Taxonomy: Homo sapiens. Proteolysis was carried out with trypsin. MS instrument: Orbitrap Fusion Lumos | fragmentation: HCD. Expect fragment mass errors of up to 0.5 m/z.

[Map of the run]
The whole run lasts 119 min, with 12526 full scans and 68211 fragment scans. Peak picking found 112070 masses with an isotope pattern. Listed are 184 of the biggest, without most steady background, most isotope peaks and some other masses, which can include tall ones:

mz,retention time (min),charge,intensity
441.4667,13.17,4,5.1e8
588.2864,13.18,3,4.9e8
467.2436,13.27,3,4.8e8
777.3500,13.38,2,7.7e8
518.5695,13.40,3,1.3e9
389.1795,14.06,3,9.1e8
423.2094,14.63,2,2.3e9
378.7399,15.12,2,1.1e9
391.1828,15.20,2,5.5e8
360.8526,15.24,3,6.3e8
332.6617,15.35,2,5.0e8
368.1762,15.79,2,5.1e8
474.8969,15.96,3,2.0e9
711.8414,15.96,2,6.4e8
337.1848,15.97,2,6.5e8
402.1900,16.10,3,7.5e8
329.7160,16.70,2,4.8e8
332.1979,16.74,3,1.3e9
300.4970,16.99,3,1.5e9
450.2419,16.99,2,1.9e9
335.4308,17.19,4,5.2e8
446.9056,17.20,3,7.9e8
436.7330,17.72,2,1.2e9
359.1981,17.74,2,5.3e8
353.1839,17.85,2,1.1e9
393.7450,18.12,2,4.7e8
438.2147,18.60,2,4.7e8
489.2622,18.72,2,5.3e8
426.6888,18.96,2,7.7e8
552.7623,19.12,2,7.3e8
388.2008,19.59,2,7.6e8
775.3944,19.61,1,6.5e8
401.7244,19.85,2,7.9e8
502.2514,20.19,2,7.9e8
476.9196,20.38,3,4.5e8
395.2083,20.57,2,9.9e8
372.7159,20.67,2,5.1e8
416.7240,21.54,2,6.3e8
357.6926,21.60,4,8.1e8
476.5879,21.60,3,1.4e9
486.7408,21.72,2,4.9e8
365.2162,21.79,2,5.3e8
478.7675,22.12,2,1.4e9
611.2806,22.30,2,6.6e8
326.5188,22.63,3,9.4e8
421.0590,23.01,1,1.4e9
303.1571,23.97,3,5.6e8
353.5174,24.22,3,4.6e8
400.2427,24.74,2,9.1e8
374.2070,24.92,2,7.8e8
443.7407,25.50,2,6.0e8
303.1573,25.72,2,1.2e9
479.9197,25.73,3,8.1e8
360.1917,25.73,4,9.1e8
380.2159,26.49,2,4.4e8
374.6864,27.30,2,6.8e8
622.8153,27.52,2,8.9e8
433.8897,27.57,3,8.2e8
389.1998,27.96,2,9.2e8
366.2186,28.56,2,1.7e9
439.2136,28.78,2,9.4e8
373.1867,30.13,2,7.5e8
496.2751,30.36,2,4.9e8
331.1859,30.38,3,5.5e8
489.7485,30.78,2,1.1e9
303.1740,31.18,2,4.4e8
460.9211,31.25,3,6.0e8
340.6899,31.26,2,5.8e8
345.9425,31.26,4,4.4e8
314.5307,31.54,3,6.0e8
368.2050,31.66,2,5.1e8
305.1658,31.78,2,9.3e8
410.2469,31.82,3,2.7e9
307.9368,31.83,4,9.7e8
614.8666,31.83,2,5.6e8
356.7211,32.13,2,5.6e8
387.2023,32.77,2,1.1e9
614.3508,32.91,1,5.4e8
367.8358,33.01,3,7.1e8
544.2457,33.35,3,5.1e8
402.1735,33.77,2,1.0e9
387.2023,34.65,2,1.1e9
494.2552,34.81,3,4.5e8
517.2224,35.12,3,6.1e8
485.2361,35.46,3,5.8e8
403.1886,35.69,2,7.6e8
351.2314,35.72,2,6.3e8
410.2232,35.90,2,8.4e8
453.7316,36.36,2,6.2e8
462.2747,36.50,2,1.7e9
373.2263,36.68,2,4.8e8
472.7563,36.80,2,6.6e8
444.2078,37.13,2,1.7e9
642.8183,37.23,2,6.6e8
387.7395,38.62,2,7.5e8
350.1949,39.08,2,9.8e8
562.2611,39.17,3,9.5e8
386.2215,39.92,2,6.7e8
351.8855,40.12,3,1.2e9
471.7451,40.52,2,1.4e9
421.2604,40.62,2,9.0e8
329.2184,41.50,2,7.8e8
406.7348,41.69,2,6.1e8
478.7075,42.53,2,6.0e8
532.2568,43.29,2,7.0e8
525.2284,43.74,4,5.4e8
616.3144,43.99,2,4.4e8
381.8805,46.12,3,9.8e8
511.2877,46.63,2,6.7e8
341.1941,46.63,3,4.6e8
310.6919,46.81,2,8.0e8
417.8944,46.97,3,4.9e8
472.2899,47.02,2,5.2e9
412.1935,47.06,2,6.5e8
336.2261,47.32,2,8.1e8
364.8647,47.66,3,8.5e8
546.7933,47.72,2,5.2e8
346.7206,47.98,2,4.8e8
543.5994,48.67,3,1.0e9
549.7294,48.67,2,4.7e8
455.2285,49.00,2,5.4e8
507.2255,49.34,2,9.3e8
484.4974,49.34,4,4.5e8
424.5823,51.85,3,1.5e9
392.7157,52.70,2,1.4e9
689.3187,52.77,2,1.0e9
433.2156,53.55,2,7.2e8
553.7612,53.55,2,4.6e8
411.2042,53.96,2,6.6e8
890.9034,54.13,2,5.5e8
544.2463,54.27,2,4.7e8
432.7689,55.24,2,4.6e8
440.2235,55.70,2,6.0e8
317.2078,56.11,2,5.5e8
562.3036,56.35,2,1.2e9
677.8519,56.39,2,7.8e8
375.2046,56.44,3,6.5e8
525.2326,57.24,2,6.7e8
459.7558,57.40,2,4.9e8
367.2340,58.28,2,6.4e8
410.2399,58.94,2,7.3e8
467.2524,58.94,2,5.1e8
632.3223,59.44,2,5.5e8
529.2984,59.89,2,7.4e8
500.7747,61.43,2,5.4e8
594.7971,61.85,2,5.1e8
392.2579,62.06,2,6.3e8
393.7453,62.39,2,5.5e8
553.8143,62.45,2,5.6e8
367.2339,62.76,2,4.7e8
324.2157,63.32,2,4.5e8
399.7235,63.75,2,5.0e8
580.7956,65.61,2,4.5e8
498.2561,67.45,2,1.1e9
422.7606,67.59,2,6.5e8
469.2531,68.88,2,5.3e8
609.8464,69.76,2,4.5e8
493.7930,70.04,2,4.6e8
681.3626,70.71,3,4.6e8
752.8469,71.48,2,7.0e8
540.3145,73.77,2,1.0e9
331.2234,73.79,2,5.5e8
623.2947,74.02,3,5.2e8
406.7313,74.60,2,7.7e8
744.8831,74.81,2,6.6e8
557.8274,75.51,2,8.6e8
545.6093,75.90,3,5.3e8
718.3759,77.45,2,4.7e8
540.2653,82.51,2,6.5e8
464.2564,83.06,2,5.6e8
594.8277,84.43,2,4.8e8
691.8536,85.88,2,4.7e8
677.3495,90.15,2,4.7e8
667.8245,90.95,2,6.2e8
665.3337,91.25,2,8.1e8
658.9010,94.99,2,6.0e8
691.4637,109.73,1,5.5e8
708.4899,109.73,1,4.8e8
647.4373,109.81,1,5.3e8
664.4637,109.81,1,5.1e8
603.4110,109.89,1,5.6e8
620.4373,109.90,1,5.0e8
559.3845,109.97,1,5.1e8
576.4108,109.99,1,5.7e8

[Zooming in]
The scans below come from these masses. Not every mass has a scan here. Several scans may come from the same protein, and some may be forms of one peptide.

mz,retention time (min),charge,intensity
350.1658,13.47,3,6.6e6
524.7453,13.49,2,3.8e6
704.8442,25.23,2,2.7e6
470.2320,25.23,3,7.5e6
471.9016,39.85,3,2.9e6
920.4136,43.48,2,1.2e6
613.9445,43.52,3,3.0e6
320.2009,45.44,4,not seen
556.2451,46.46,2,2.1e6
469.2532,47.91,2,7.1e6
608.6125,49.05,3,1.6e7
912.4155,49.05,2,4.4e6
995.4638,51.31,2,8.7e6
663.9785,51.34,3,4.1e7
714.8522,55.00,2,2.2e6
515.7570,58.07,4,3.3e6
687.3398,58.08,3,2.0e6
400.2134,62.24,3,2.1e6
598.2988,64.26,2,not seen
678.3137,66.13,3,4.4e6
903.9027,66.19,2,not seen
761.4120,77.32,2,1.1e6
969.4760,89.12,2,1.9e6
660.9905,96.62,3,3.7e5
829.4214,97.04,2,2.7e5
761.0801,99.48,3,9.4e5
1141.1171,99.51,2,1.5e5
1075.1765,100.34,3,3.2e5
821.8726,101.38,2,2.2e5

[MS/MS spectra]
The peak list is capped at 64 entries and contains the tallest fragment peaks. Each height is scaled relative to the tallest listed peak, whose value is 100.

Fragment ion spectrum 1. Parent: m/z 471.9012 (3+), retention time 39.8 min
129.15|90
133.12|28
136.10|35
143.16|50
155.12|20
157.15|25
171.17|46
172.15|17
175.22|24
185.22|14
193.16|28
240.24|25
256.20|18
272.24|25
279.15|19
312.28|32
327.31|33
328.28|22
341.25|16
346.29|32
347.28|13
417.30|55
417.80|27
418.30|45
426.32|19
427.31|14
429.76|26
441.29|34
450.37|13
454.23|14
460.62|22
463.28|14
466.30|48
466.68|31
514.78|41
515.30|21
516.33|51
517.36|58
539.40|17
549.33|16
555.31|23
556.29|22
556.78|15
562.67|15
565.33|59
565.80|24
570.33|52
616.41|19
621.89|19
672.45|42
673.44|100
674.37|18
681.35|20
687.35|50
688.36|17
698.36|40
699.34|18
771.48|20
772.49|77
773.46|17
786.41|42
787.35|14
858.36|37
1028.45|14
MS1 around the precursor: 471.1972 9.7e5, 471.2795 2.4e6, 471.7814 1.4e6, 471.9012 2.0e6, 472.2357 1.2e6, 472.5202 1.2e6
Best candidate: (carb)-KITGLC(cam)QEEHR
How sure: fairly high
Protein: Large ribosomal subunit protein mL66 (MRPS18A, Q9NVS2)
Marked peaks:
y1	175.22
y2	312.28
y3	441.29
y4	570.33
y5	698.36
y6	858.36
y6^2	429.76
y8	1028.45
y8^2	514.78
y9^2	565.33
y10^2	621.89
b2^2	143.16
y5-NH3	681.35
b4-NH3	426.32
b5-NH3	539.40
precursor-H2O^3	466.30
y5+i	699.34

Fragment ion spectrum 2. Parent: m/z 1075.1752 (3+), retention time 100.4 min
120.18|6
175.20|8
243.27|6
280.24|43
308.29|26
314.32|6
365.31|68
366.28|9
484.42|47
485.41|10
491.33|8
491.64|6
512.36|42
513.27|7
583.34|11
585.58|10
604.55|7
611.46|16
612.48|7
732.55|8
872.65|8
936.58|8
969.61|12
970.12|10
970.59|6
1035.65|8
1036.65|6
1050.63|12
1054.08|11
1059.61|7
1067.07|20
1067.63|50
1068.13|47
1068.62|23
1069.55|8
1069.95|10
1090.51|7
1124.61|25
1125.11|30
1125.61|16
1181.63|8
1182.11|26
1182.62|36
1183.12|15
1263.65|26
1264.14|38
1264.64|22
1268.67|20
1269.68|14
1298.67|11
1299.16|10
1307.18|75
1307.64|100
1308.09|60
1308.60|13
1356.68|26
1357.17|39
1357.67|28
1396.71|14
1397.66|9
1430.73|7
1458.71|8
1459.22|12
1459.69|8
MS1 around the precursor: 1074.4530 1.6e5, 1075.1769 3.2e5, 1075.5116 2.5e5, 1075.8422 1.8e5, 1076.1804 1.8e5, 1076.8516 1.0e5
Best candidate: unidentified

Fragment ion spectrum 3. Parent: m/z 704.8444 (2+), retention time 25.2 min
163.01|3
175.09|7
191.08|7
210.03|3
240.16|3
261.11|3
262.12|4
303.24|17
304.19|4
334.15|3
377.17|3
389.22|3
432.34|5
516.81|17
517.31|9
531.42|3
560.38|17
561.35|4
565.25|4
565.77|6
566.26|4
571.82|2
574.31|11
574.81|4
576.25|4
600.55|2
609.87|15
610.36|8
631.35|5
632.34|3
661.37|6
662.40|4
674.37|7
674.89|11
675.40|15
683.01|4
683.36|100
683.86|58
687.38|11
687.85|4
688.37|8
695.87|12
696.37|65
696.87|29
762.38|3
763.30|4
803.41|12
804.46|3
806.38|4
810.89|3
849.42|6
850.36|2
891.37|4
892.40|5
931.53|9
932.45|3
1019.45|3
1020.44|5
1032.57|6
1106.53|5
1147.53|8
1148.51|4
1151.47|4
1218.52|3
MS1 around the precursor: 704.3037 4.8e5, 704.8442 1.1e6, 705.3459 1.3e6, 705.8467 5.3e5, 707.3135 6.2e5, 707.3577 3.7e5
Best candidate: (carb)-FADTQKDKEQR
How sure: fairly high
Protein: CUGBP Elav-like family member 2 (CELF2, O95319)
Marked peaks:
y1	175.09
y2	303.24
y3	432.34
y4	560.38
y5	675.40
y6	803.41
y7	931.53
y8	1032.57
y8^2	516.81
y9	1147.53
y9^2	574.31
y10^2	609.87
b1	191.08
b2	262.12
b3	377.17
b7	849.42
b9	1106.53
a1	163.01
precursor-H2O^2	695.87
y4+i	561.35
y6+i	804.46
b7+i	850.36
y7+i	932.45
y9+i	1148.51

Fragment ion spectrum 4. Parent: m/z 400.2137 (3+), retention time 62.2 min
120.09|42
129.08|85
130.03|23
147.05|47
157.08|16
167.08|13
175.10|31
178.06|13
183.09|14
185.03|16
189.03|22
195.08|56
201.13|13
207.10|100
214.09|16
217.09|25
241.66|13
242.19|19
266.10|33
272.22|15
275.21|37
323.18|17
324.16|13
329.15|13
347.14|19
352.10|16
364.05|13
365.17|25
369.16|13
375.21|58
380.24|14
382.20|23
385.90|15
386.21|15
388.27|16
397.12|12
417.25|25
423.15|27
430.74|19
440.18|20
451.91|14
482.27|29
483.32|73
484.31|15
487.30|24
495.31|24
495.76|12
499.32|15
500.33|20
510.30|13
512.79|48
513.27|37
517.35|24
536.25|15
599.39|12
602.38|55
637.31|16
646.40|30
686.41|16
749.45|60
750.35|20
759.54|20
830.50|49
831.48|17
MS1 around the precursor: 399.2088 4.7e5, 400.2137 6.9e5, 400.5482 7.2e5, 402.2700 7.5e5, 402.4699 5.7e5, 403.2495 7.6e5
Best candidate: (carb)-MGHALEEIKK
How sure: fairly high
Protein: KH domain-containing, RNA-binding, signal transduction-associated protein 3 (KHDRBS3, O75525)
Marked peaks:
y2	275.21
y3	388.27
y4	517.35
y5	646.40
y6	759.54
y6^2	380.24
y7	830.50
y9^2	512.79
b1	175.10
b3	369.16
b3^2	185.03
b4	440.18
y1-H2O	129.08
y4-H2O	499.32
y4-NH3	500.33
b2-H2O	214.09
y1 or a1	147.05
y7+i	831.48

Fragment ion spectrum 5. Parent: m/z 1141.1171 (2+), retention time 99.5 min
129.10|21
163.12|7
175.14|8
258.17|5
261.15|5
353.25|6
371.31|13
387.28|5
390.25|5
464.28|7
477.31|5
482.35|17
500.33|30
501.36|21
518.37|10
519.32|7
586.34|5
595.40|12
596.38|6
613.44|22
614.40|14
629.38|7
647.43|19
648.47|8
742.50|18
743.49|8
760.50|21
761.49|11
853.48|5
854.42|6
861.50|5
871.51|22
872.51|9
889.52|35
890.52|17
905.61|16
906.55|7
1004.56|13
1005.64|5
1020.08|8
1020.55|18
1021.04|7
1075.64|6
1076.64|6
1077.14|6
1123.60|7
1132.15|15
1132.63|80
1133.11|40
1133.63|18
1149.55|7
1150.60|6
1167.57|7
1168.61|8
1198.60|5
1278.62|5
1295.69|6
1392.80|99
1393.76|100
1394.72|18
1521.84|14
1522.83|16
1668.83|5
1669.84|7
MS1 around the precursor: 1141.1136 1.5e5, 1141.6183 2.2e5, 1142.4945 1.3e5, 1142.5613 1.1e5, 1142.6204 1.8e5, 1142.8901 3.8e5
Best candidate: ELKELFEPYGAVYQINVLR
How sure: high
Protein: CUGBP Elav-like family member 2 (CELF2, O95319)
Marked peaks:
y1	175.14
y3	387.28
y4	501.36
y5	614.40
y7	905.61
y8	1004.56
y9	1075.64
y11	1295.69
y12	1392.80
y13	1521.84
y14	1668.83
y17^2	1020.55
b3	371.31
b4	500.33
b5	613.44
b6	760.50
b7	889.52
b9	1149.55
b3-H2O	353.25
b4-H2O	482.35
b5-H2O	595.40
b7-H2O	871.51
b13-NH3	1522.83
a7	861.50
y6 or b6-H2O	742.50
precursor-H2O^2	1132.15
b6+i	761.49
b7+i	890.52
y7+i	906.55
y8+i	1005.64
b9+i	1150.60
y12+i	1393.76

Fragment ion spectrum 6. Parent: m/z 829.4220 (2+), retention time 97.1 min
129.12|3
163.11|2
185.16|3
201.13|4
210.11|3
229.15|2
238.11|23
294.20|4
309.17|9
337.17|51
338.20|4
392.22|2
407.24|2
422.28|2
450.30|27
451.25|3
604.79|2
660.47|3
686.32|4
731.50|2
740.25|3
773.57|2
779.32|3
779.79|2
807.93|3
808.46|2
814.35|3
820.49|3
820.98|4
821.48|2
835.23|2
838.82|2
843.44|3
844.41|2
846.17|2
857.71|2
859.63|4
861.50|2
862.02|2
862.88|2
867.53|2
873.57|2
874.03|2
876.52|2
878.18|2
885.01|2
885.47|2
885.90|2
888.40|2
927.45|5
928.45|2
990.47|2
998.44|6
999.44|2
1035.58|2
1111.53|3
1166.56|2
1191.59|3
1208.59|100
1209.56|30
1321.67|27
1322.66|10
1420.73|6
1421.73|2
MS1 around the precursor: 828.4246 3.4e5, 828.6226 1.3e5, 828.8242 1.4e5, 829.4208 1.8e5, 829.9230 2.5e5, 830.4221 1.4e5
Best candidate: (carb)-GHVLPLALQMYGC(cam)R
How sure: fairly high
Protein: Pumilio homolog 2 (PUM2, Q8TB72)
Marked peaks:
y3	392.22
y5	686.32
y6	814.35
y7	927.45
y8	998.44
y9	1111.53
y10	1208.59
y11	1321.67
y12	1420.73
y13^2	779.32
b2	238.11
b3	337.17
b4	450.30
b6	660.47
b7	731.50
y10-NH3	1191.59
a2	210.11
a3	309.17
a4	422.28
precursor-H2O^2	820.49
b4+i	451.25
y7+i	928.45
y8+i	999.44
y10+i	1209.56
y11+i	1322.66
y12+i	1421.73

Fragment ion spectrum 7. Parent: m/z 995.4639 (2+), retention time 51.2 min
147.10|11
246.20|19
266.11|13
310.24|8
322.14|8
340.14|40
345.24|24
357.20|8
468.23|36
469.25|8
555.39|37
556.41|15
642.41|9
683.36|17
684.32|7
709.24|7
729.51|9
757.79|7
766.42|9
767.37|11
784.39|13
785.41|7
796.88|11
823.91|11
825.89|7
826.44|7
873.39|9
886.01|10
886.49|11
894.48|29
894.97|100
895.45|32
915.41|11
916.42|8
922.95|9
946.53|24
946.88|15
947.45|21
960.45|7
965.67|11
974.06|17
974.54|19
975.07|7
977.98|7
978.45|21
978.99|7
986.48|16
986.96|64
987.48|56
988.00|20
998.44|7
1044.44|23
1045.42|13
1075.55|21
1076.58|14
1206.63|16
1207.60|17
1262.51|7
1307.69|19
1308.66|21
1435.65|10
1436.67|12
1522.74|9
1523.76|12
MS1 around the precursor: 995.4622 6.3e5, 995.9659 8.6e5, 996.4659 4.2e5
Best candidate: AMHQSQTMEGC(cam)SSPIVVK
How sure: high
Protein: CUGBP Elav-like family member 2 (CELF2, O95319)
Marked peaks:
y1	147.10
y2	246.20
y3	345.24
y5	555.39
y6	642.41
y7	729.51
y9	946.53
y10	1075.55
y11	1206.63
y12	1307.69
y14	1522.74
y15^2	825.89
y16^2	894.48
b3	340.14
b4	468.23
b6	683.36
b7	784.39
b8	915.41
b9	1044.44
b3-H2O	322.14
b7-H2O	766.42
b7-NH3	767.37
b14-H2O^2	757.79
y13 or b13	1435.65
precursor-H2O^2	986.48
b4+i	469.25
y5+i	556.41
b6+i	684.32
b7+i	785.41
b8+i	916.42
b9+i	1045.42
y10+i	1076.58

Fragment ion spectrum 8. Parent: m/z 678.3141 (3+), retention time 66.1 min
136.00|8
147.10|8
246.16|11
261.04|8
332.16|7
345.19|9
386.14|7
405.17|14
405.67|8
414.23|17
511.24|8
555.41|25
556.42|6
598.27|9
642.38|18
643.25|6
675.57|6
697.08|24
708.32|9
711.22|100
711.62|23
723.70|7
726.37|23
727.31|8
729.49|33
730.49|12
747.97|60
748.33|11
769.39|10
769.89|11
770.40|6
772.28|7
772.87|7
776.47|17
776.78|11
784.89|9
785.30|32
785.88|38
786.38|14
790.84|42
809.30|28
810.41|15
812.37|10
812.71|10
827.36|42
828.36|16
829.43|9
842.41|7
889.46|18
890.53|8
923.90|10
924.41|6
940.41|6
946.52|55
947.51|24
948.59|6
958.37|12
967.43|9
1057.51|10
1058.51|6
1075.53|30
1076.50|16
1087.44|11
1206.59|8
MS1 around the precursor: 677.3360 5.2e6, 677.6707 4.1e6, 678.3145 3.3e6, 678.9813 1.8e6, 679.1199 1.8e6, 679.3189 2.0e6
Against scan 7, this peptide measures about 43.01 Da heavier. Shared peaks include scan 7's y2, y3, y5, y6, y7, y9, y10 and y11. Moved by the same mass: that scan's b4 to 511.24, b6 to 726.37, b7 to 827.36, b8 to 958.37, b9 to 1087.44.
Best candidate: (carb)-AMHQSQTMEGC(cam)SSPIVVK
How sure: medium
Protein: CUGBP Elav-like family member 2 (CELF2, O95319), if the peptide is right
Marked peaks:
y1	147.10
y2	246.16
y3	345.19
y5	555.41
y6	642.38
y7	729.49
y8	889.46
y9	946.52
y10	1075.53
y11	1206.59
b4	511.24
b5	598.27
b6	726.37
b7	827.36
b7^2	414.23
b8	958.37
b9	1087.44
y10-H2O	1057.51
b6-H2O	708.32
b7-H2O	809.30
b8-H2O	940.41
y5+i	556.42
y6+i	643.25
b6+i	727.31
y7+i	730.49
b7-H2O+i	810.41
b7+i	828.36
y8+i	890.53
y9+i	947.51
y10+i	1076.50

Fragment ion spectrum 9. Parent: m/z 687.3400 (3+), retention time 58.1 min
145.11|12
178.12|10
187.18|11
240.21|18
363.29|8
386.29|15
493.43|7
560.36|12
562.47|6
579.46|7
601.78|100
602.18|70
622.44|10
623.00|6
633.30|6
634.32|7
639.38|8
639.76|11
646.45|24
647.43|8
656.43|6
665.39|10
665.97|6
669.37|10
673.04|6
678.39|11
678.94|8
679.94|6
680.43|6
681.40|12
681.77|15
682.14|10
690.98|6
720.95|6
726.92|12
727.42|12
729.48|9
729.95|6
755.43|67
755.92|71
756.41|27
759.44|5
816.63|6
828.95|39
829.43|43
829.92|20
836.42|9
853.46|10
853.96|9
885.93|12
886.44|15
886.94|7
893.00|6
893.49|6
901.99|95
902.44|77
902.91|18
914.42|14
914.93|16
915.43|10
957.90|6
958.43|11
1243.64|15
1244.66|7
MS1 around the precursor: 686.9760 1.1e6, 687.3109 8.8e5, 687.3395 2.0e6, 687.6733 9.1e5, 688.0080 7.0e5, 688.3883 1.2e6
Best candidate: (carb)-TLPGMHHPIQMKPADSEK
How sure: fairly high
Protein: CUGBP Elav-like family member 2 (CELF2, O95319)
Marked peaks:
y3	363.29
y6	646.45
y11	1243.64
y11^2	622.44
y12^2	690.98
y13^2	759.44
y15^2	853.46
y16^2	901.99
y16^3	601.78
y17^2	958.43
y17^3	639.76
b1	145.11
b6	680.43
b8	914.42
b10^3	386.29
b2-H2O	240.21
a8	886.44
precursor-H2O^3	681.40
y6+i	647.43
y11+i	1244.66

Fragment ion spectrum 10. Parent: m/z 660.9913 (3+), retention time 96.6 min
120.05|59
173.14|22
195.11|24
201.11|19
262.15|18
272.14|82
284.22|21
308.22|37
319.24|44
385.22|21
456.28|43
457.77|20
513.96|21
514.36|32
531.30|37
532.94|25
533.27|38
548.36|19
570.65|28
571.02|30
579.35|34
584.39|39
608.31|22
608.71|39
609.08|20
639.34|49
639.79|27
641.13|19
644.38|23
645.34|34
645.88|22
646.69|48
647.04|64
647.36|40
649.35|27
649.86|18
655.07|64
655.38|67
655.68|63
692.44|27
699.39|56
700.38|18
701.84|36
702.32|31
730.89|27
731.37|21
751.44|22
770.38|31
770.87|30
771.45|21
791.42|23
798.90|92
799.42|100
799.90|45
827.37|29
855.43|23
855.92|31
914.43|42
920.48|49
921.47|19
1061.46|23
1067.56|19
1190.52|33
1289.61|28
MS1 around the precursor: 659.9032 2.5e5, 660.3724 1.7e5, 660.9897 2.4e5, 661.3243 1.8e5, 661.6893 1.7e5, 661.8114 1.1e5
Best candidate: (carb)-DLIGHIVEFSQDQHGSR
How sure: medium
Protein: Pumilio homolog 2 (PUM2, Q8TB72), if the peptide is right
Marked peaks:
y2	262.15
y3	319.24
y4	456.28
y5	584.39
y6	699.39
y7	827.37
y8	914.43
y8^2	457.77
y9	1061.46
y9^2	531.30
y10	1190.52
y11	1289.61
y11^2	645.34
y12^2	701.84
y13^2	770.38
y13^3	513.96
y14^2	798.90
y14^3	533.27
y15^2	855.43
y15^3	571.02
y16^3	608.71
b2	272.14
b3	385.22
b5	579.35
b6	692.44
b7	791.42
b8	920.48
b9	1067.56
precursor-H2O^3	655.38
imm F	120.05
y6+i	700.38
b8+i	921.47

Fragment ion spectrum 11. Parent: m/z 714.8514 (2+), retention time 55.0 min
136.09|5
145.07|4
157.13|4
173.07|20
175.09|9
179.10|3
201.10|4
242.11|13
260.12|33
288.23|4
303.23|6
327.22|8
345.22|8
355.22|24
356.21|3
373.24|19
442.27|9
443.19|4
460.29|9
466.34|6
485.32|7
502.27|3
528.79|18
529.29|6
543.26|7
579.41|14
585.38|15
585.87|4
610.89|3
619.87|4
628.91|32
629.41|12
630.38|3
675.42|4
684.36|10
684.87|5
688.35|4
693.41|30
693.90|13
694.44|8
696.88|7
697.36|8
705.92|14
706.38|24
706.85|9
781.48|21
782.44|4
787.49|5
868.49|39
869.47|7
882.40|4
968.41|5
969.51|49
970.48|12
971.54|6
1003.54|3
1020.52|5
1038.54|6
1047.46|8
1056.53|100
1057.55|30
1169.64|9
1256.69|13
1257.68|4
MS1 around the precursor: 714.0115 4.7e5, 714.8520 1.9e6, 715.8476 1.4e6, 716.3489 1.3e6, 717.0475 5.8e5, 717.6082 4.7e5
Best candidate: (carb)-ESLSTSSDLYKR
How sure: fairly high
Protein: Pumilio homolog 2 (PUM2, Q8TB72)
Marked peaks:
y1	175.09
y2	303.23
y3	466.34
y4	579.41
y5	694.44
y6	781.48
y7	868.49
y8	969.51
y8^2	485.32
y9	1056.53
y9^2	528.79
y10	1169.64
y10^2	585.38
y11	1256.69
y11^2	628.91
b1	173.07
b2	260.12
b3	373.24
b4	460.29
y1-H2O	157.13
y9-H2O	1038.54
b2-H2O	242.11
b3-H2O	355.22
b4-H2O	442.27
b5-H2O	543.26
a1	145.07
a3	345.22
precursor-H2O^2	705.92
imm Y	136.09
y6+i	782.44
y7+i	869.47
y8+i	970.48
y9+i	1057.55
y11+i	1257.68

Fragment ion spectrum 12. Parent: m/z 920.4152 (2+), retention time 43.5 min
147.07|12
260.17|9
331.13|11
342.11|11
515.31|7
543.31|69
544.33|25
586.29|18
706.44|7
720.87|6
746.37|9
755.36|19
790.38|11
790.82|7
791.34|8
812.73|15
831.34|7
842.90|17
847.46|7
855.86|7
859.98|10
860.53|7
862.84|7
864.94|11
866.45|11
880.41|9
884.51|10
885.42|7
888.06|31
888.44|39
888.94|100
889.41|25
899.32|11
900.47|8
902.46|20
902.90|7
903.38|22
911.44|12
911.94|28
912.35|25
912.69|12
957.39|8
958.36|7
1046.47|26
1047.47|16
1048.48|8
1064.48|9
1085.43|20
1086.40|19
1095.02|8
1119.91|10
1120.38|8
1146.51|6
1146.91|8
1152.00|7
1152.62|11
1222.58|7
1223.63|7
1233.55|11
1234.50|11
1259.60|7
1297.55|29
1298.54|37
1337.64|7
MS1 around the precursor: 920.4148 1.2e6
Best candidate: M(ox)NGALDHSDQPDPDAIK
How sure: high
Protein: CUGBP Elav-like family member 2 (CELF2, O95319)
Marked peaks:
y1	147.07
y2	260.17
y3	331.13
y5	543.31
y11	1222.58
y12	1337.64
b9	957.39
b12	1297.55
b15^2	790.82
y8-NH3	866.45
b7 or y7	755.36
b10 or y10	1085.43
precursor-H2O^2	911.44
y5+i	544.33

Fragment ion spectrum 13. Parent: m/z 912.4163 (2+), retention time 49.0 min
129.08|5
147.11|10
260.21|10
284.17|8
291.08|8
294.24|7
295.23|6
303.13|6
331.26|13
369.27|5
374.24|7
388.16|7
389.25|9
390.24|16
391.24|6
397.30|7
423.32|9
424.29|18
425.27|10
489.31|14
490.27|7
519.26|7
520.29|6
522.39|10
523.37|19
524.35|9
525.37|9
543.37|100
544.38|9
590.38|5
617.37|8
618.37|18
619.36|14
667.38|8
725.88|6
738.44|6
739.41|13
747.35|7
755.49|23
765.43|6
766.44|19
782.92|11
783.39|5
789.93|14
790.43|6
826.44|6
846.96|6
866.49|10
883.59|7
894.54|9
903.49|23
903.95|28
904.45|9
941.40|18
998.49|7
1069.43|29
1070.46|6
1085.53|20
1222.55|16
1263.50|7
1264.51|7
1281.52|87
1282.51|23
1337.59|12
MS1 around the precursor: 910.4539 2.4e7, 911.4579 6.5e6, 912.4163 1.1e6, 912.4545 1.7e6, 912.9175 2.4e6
Against scan 12, this peptide measures about 16.00 Da lighter. The peaks in common include scan 12's y1, y2, y3, y5, y11 and y12. Shifted by that mass, divided by the ion's charge: scan 12's b9 to 941.40, b12 to 1281.52, b15^2 to 782.92.
Best candidate: MNGALDHSDQPDPDAIK
How sure: high
Protein: CUGBP Elav-like family member 2 (CELF2, O95319)
Marked peaks:
y1	147.11
y2	260.21
y3	331.26
y5	543.37
y7	755.49
y8	883.59
y9	998.49
y10	1085.53
y11	1222.55
y12	1337.59
y13^2	725.88
y15^2	789.93
y16^2	846.96
b3	303.13
b4	374.24
b7	739.41
b8	826.44
b9	941.40
b10	1069.43
b12	1281.52
b14^2	747.35
b15^2	782.92
y1-H2O	129.08
y8-NH3	866.49
b12-H2O	1263.50
precursor-H2O^2	903.49
y5+i	544.38
b10+i	1070.46
b12+i	1282.51

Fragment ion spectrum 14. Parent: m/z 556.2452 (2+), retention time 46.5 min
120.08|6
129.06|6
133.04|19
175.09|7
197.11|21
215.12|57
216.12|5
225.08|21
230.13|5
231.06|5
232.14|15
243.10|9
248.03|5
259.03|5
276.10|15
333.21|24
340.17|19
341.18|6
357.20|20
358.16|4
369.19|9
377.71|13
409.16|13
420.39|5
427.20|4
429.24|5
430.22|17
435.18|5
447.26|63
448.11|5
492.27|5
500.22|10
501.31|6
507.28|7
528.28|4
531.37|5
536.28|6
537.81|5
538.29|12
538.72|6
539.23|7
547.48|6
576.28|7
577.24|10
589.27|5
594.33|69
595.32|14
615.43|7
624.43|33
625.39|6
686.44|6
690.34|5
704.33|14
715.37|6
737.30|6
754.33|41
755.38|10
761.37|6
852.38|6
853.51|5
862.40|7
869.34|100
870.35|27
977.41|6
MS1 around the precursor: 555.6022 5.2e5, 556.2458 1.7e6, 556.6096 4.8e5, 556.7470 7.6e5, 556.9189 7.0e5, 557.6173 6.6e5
Best candidate: ELDC(cam)FNTGR
How sure: high
Protein: BCLAF1 and THRAP3 family member 3 (BCLAF3, A2AJT9)
Marked peaks:
y1	175.09
y2	232.14
y3	333.21
y4	447.26
y5	594.33
y6	754.33
y6^2	377.71
y7	869.34
y7^2	435.18
b2	243.10
b3	358.16
y4-H2O	429.24
y4-NH3	430.22
y5-H2O	576.28
y5-NH3	577.24
y6-NH3	737.30
b2-H2O	225.08
b3-H2O	340.17
b4-H2O	500.22
b6-H2O	761.37
b7-H2O	862.40
a2	215.12
imm F	120.08
y4+i	448.11
y5+i	595.32
y6+i	755.38
y7+i	870.35

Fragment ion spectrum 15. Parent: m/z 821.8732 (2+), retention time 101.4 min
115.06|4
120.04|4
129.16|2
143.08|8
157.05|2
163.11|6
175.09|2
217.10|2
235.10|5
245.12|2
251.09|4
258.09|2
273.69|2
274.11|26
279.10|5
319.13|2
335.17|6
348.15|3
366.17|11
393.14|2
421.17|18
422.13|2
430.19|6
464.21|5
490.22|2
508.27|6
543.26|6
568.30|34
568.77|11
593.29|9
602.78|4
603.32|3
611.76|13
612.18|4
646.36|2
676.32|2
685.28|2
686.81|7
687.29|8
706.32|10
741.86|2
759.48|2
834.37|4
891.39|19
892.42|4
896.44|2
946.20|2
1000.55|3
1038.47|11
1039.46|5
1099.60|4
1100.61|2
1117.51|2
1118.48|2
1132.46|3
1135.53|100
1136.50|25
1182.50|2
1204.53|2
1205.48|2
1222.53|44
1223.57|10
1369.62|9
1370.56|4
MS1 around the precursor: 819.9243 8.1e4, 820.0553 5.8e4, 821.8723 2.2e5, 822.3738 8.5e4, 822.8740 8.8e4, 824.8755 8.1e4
Best candidate: (carb)-VMFSPFGQIEEC(cam)R
How sure: fairly high
Protein: CUGBP Elav-like family member 2 (CELF2, O95319)
Marked peaks:
y1	175.09
y2	335.17
y3	464.21
y4	593.29
y5	706.32
y6	834.37
y7	891.39
y8	1038.47
y9	1135.53
y9^2	568.30
y10	1222.53
y10^2	611.76
y11	1369.62
y11^2	685.28
b1	143.08
b2	274.11
b3	421.17
b4	508.27
y1-H2O	157.05
y9-H2O	1117.51
y9-NH3	1118.48
y10-H2O	1204.53
b4-H2O	490.22
a1	115.06
a3	393.14
imm F	120.04
b3+i	422.13
y7+i	892.42
y8+i	1039.46
y9+i	1136.50
y10+i	1223.57
y11+i	1370.56

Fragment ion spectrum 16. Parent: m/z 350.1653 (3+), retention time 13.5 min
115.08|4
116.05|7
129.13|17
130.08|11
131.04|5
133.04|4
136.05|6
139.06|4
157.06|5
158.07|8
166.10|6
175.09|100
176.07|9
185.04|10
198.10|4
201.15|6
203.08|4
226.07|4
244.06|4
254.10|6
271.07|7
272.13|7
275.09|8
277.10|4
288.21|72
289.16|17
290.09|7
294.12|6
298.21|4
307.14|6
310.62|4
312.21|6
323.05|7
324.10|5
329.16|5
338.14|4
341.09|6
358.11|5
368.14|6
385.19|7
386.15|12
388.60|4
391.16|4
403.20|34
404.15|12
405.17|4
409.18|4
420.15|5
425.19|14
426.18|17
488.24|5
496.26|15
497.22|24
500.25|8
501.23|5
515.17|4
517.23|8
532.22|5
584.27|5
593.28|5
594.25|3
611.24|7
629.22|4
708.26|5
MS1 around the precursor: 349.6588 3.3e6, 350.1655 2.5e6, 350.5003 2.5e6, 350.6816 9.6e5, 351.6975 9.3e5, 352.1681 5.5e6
Best candidate: KC(cam)NENDIR
How sure: high
Protein: CUGBP Elav-like family member 2 (CELF2, O95319)
Marked peaks:
y1	175.09
y2	288.21
y4	517.23
b4	532.22
y1-H2O	157.06
b3-NH3 or y3-NH3	386.15
y3 or b3	403.20

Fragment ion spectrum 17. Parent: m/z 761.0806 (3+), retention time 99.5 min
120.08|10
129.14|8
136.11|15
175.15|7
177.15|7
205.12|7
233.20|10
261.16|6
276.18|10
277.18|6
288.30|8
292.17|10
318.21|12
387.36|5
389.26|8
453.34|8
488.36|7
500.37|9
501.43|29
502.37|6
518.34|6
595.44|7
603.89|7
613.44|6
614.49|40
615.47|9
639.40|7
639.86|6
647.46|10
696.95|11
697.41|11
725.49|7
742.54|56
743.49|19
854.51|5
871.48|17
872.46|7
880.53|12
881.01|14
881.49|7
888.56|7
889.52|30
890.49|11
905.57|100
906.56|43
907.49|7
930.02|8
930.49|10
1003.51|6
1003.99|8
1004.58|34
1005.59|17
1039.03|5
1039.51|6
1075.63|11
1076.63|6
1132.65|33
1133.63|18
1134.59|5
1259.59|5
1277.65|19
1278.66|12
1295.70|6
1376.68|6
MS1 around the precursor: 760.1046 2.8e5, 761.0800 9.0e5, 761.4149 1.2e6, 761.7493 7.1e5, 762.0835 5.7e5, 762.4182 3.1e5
Same neutral mass as scan 5, at another charge and at about the same time. The peaks in common include that scan's y1, y3, y4, y5, y7, y8, y9 and y11.
Best candidate: ELKELFEPYGAVYQINVLR
How sure: high
Protein: CUGBP Elav-like family member 2 (CELF2, O95319)
Marked peaks:
y1	175.15
y2	288.30
y3	387.36
y4	501.43
y5	614.49
y6	742.54
y7	905.57
y7^2	453.34
y8	1004.58
y9	1075.63
y10	1132.65
y11	1295.70
y12^2	696.95
b4	500.37
b5	613.44
b7	889.52
b10^2	603.89
b11	1277.65
b12	1376.68
y6-NH3	725.49
y7-NH3	888.56
b7-H2O	871.48
b11-H2O	1259.59
imm F	120.08
imm Y	136.11
y4+i	502.37
y5+i	615.47
b7+i	890.49
y7+i	906.56
y8+i	1005.59
y10+i	1133.63
b11+i	1278.66

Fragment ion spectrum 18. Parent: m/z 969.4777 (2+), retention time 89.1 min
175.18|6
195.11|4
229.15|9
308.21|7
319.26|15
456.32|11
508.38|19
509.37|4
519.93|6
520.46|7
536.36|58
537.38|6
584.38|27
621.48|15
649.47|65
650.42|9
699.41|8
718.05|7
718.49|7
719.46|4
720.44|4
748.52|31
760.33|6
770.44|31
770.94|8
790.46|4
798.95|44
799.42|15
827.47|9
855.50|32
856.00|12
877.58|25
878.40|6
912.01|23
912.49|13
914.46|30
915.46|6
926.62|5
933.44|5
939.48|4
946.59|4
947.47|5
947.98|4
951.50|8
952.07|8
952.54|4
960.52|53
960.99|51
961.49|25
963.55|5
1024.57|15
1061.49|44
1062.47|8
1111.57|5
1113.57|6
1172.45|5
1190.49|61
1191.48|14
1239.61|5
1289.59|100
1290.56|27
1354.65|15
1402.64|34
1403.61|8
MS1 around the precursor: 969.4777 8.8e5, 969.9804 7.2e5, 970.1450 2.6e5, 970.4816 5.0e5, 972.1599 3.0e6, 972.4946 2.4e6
Best candidate: DLIGHIVEFSQDQHGSR
How sure: high
Protein: Pumilio homolog 2 (PUM2, Q8TB72)
Marked peaks:
y1	175.18
y3	319.26
y4	456.32
y5	584.38
y6	699.41
y7	827.47
y8	914.46
y9	1061.49
y10	1190.49
y11	1289.59
y12	1402.64
y13^2	770.44
y14^2	798.95
y15^2	855.50
y16^2	912.01
b2	229.15
b5	536.36
b6	649.47
b7	748.52
b8	877.58
b9	1024.57
b10	1111.57
b11	1239.61
b12	1354.65
a5	508.38
a6	621.48
a7	720.44
precursor-H2O^2	960.52
b5+i	537.38
b6+i	650.42
b8+i	878.40
y8+i	915.46
y9+i	1062.47
y10+i	1191.48
y11+i	1290.56
y12+i	1403.61

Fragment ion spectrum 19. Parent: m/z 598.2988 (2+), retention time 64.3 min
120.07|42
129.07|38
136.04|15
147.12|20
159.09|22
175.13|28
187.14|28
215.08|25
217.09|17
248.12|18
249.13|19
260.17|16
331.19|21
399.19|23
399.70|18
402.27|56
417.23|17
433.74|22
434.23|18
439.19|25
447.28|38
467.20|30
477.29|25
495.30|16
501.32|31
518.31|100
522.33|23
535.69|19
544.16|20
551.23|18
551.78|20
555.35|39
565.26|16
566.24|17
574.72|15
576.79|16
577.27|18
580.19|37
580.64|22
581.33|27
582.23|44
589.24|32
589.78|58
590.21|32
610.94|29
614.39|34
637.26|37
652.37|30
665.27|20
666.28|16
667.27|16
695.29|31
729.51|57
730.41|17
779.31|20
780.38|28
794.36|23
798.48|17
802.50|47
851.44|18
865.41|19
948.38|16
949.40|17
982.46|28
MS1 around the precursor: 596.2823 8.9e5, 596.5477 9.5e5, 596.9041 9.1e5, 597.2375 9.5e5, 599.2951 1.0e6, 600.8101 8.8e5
Best candidate: (pyro)-QMSHDLVAVGR
How sure: high
Protein: BCLAF1 and THRAP3 family member 3 (BCLAF3, A2AJT9)
Marked peaks:
y1	175.13
y3	331.19
y4	402.27
y5	501.32
y6	614.39
y7	729.51
y9^2	477.29
b4	467.20
b5	582.23
b6	695.29
b7	794.36
b8	865.41
b5-NH3	565.26
a4	439.19
a2 or y2-NH3	215.08
precursor-H2O^2	589.78
y7+i	730.41

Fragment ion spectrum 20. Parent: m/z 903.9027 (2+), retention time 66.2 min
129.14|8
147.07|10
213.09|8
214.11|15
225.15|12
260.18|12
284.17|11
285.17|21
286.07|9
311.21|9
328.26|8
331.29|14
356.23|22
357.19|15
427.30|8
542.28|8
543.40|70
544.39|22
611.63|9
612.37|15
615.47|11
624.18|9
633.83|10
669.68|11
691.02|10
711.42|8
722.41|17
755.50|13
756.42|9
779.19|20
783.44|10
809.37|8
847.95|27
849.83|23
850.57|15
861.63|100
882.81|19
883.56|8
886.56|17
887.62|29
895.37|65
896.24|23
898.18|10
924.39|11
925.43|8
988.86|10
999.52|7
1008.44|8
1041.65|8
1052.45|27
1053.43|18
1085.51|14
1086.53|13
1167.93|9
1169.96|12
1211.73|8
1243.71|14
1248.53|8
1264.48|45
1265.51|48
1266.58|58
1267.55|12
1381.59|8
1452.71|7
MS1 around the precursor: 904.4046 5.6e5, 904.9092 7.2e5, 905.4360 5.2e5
Against scan 13, the neutral mass is about 17.03 Da lighter. The peaks in common include that scan's y1, y2, y3, y5, y7 and y10. Shifted by that mass: scan 13's b4 to 357.19, b7 to 722.41, b8 to 809.37, b9 to 924.39, b10 to 1052.45.
Best candidate: MN(-nh3)GALDHSDQPDPDAIK
How sure: medium
Protein: CUGBP Elav-like family member 2 (CELF2, O95319), if the peptide is right
Marked peaks:
y1	147.07
y2	260.18
y3	331.29
y5	543.40
y7	755.50
y10	1085.51
b4	357.19
b7	722.41
b8	809.37
b9	924.39
b10	1052.45
b12	1264.48
y1-H2O	129.14
precursor-H2O^2	895.37
y5+i	544.39
b9+i	925.43
b10+i	1053.43

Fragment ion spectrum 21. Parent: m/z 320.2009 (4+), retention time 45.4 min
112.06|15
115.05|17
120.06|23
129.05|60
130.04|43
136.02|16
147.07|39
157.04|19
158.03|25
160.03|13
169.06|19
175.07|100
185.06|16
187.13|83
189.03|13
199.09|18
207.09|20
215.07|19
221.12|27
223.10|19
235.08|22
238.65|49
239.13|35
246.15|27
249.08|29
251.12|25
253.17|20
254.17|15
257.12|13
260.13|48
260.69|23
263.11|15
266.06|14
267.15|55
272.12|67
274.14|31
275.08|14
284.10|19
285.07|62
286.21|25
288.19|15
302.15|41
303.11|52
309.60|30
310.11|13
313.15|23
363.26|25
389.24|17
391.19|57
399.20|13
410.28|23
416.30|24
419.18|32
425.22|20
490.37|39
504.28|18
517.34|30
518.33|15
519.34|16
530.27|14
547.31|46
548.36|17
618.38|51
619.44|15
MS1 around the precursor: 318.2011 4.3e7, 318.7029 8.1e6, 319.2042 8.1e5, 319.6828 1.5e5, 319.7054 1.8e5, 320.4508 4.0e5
Best candidate: (carb)-IRPHITTLRK
How sure: fairly high
Protein: Pumilio homolog 2 (PUM2, Q8TB72)
Marked peaks:
y1	147.07
y2	303.11
y3	416.30
y4	517.34
y5	618.38
y5^2	309.60
b1	157.04
b2	313.15
b3	410.28
b4	547.31
b4^2	274.14
b4-NH3	530.27
a4	519.34
a1 or y1-H2O	129.05
b4+i	548.36
y5+i	619.44

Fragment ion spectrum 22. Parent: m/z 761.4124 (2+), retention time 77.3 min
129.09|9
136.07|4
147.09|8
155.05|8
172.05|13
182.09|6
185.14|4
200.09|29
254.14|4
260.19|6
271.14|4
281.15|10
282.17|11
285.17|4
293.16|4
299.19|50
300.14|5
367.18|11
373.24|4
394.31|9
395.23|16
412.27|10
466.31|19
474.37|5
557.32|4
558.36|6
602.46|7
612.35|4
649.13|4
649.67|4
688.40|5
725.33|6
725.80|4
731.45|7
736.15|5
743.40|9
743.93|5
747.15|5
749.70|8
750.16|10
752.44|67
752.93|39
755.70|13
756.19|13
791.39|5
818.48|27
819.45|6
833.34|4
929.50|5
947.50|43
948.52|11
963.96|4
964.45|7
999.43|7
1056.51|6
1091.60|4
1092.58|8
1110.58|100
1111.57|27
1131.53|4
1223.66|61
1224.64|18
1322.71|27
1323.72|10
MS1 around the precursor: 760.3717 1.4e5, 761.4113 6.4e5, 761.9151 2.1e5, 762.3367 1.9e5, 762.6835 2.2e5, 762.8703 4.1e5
Best candidate: QAVIYESEQTLIK
How sure: high
Protein: BCLAF1 and THRAP3 family member 3 (BCLAF3, A2AJT9)
Marked peaks:
y1	147.09
y2	260.19
y3	373.24
y4	474.37
y5	602.46
y6	731.45
y7	818.48
y8	947.50
y9	1110.58
y10	1223.66
y10^2	612.35
y11	1322.71
b2	200.09
b3	299.19
b4	412.27
b7	791.39
y1-H2O	129.09
y8-H2O	929.50
y9-H2O	1092.58
b2-H2O	182.09
b3-H2O	281.15
b3-NH3	282.17
b4-H2O	394.31
b4-NH3	395.23
b5-H2O	557.32
b5-NH3	558.36
b10-H2O	1131.53
a2	172.05
a3	271.14
precursor-H2O^2	752.44
imm Y	136.07
y7+i	819.45
y8+i	948.52
y9+i	1111.57
y10+i	1224.64
y11+i	1323.72

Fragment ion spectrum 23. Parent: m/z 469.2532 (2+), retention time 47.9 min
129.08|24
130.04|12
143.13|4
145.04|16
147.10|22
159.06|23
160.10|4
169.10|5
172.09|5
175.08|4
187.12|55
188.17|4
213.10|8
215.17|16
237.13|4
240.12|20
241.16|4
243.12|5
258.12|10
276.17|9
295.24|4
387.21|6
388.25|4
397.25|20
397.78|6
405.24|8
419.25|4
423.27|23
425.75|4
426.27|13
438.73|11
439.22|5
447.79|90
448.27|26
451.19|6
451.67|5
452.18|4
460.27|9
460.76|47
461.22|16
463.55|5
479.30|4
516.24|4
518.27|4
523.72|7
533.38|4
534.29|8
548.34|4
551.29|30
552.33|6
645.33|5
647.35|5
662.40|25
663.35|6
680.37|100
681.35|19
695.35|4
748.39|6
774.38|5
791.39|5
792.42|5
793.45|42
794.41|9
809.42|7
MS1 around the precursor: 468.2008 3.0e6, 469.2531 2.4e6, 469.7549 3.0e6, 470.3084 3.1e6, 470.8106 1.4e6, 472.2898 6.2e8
Best candidate: KFKEEEK
How sure: fairly high
Other candidates: KKFEEEK (very low)
The peaks leave doubt about the order of one residue pair.
Protein: DnaJ homolog subfamily C member 2 (DNAJC2, Q99543)
Marked peaks, taking the likeliest candidate:
y1	147.10
y3	405.24
y4	534.29
y6	809.42
b4	533.38
y1-H2O	129.08
y6-NH3	792.42
b6-NH3	774.38
y2-H2O or b2-H2O	258.12
y2 or b2	276.17
y5 or b5	662.40
precursor-H2O^2	460.27
precursor-NH3^2	461.22

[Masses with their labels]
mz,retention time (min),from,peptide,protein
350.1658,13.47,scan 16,KC(cam)NENDIR,CELF2
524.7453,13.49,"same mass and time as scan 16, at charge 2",KC(cam)NENDIR,CELF2
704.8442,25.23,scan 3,(carb)-FADTQKDKEQR,CELF2
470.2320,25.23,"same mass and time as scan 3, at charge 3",(carb)-FADTQKDKEQR,CELF2
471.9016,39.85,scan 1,(carb)-KITGLC(cam)QEEHR,MRPS18A
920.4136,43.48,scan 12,M(ox)NGALDHSDQPDPDAIK,CELF2
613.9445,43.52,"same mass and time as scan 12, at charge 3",M(ox)NGALDHSDQPDPDAIK,CELF2
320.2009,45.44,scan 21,(carb)-IRPHITTLRK,PUM2
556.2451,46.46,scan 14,ELDC(cam)FNTGR,BCLAF3
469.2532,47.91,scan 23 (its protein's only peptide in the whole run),KFKEEEK,DNAJC2 (rests on one peptide)
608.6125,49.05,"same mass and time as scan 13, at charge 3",MNGALDHSDQPDPDAIK,CELF2
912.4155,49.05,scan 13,MNGALDHSDQPDPDAIK,CELF2
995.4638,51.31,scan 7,AMHQSQTMEGC(cam)SSPIVVK,CELF2
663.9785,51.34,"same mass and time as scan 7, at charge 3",AMHQSQTMEGC(cam)SSPIVVK,CELF2
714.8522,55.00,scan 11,(carb)-ESLSTSSDLYKR,PUM2
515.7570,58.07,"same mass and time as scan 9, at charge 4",(carb)-TLPGMHHPIQMKPADSEK,CELF2
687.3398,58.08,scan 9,(carb)-TLPGMHHPIQMKPADSEK,CELF2
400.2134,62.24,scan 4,(carb)-MGHALEEIKK,KHDRBS3
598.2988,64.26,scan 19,(pyro)-QMSHDLVAVGR,BCLAF3
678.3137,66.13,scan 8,(carb)-AMHQSQTMEGC(cam)SSPIVVK (uncertain),"CELF2, if the peptide is right"
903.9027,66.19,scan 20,MN(-nh3)GALDHSDQPDPDAIK (uncertain),"CELF2, if the peptide is right"
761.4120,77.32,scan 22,QAVIYESEQTLIK,BCLAF3
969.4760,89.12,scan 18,DLIGHIVEFSQDQHGSR,PUM2
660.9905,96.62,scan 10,(carb)-DLIGHIVEFSQDQHGSR (uncertain),"PUM2, if the peptide is right"
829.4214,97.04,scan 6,(carb)-GHVLPLALQMYGC(cam)R,PUM2
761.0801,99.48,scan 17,ELKELFEPYGAVYQINVLR,CELF2
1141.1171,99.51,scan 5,ELKELFEPYGAVYQINVLR,CELF2
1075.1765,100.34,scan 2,no label,-
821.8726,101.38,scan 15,(carb)-VMFSPFGQIEEC(cam)R,CELF2

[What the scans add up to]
- Scans 3, 5, 7, 9, 12, 13, 15, 16 and 17: 7 peptides of CUGBP Elav-like family member 2 (CELF2, O95319). These scans cover residues 25-41, 55-73, 108-125, 142-162 and 191-219 of its 508 residues. Scans 8 and 20 may belong here too.
- Scans 6, 11, 18 and 21: 4 peptides of Pumilio homolog 2 (PUM2, Q8TB72). These scans cover residues 586-597, 726-742, 801-814 and 1024-1033 of its 1066 residues. Scan 10 may belong here too.
- Scans 14, 19 and 22: 3 peptides of BCLAF1 and THRAP3 family member 3 (BCLAF3, A2AJT9). These scans cover residues 321-329, 435-445 and 535-547 of its 711 residues.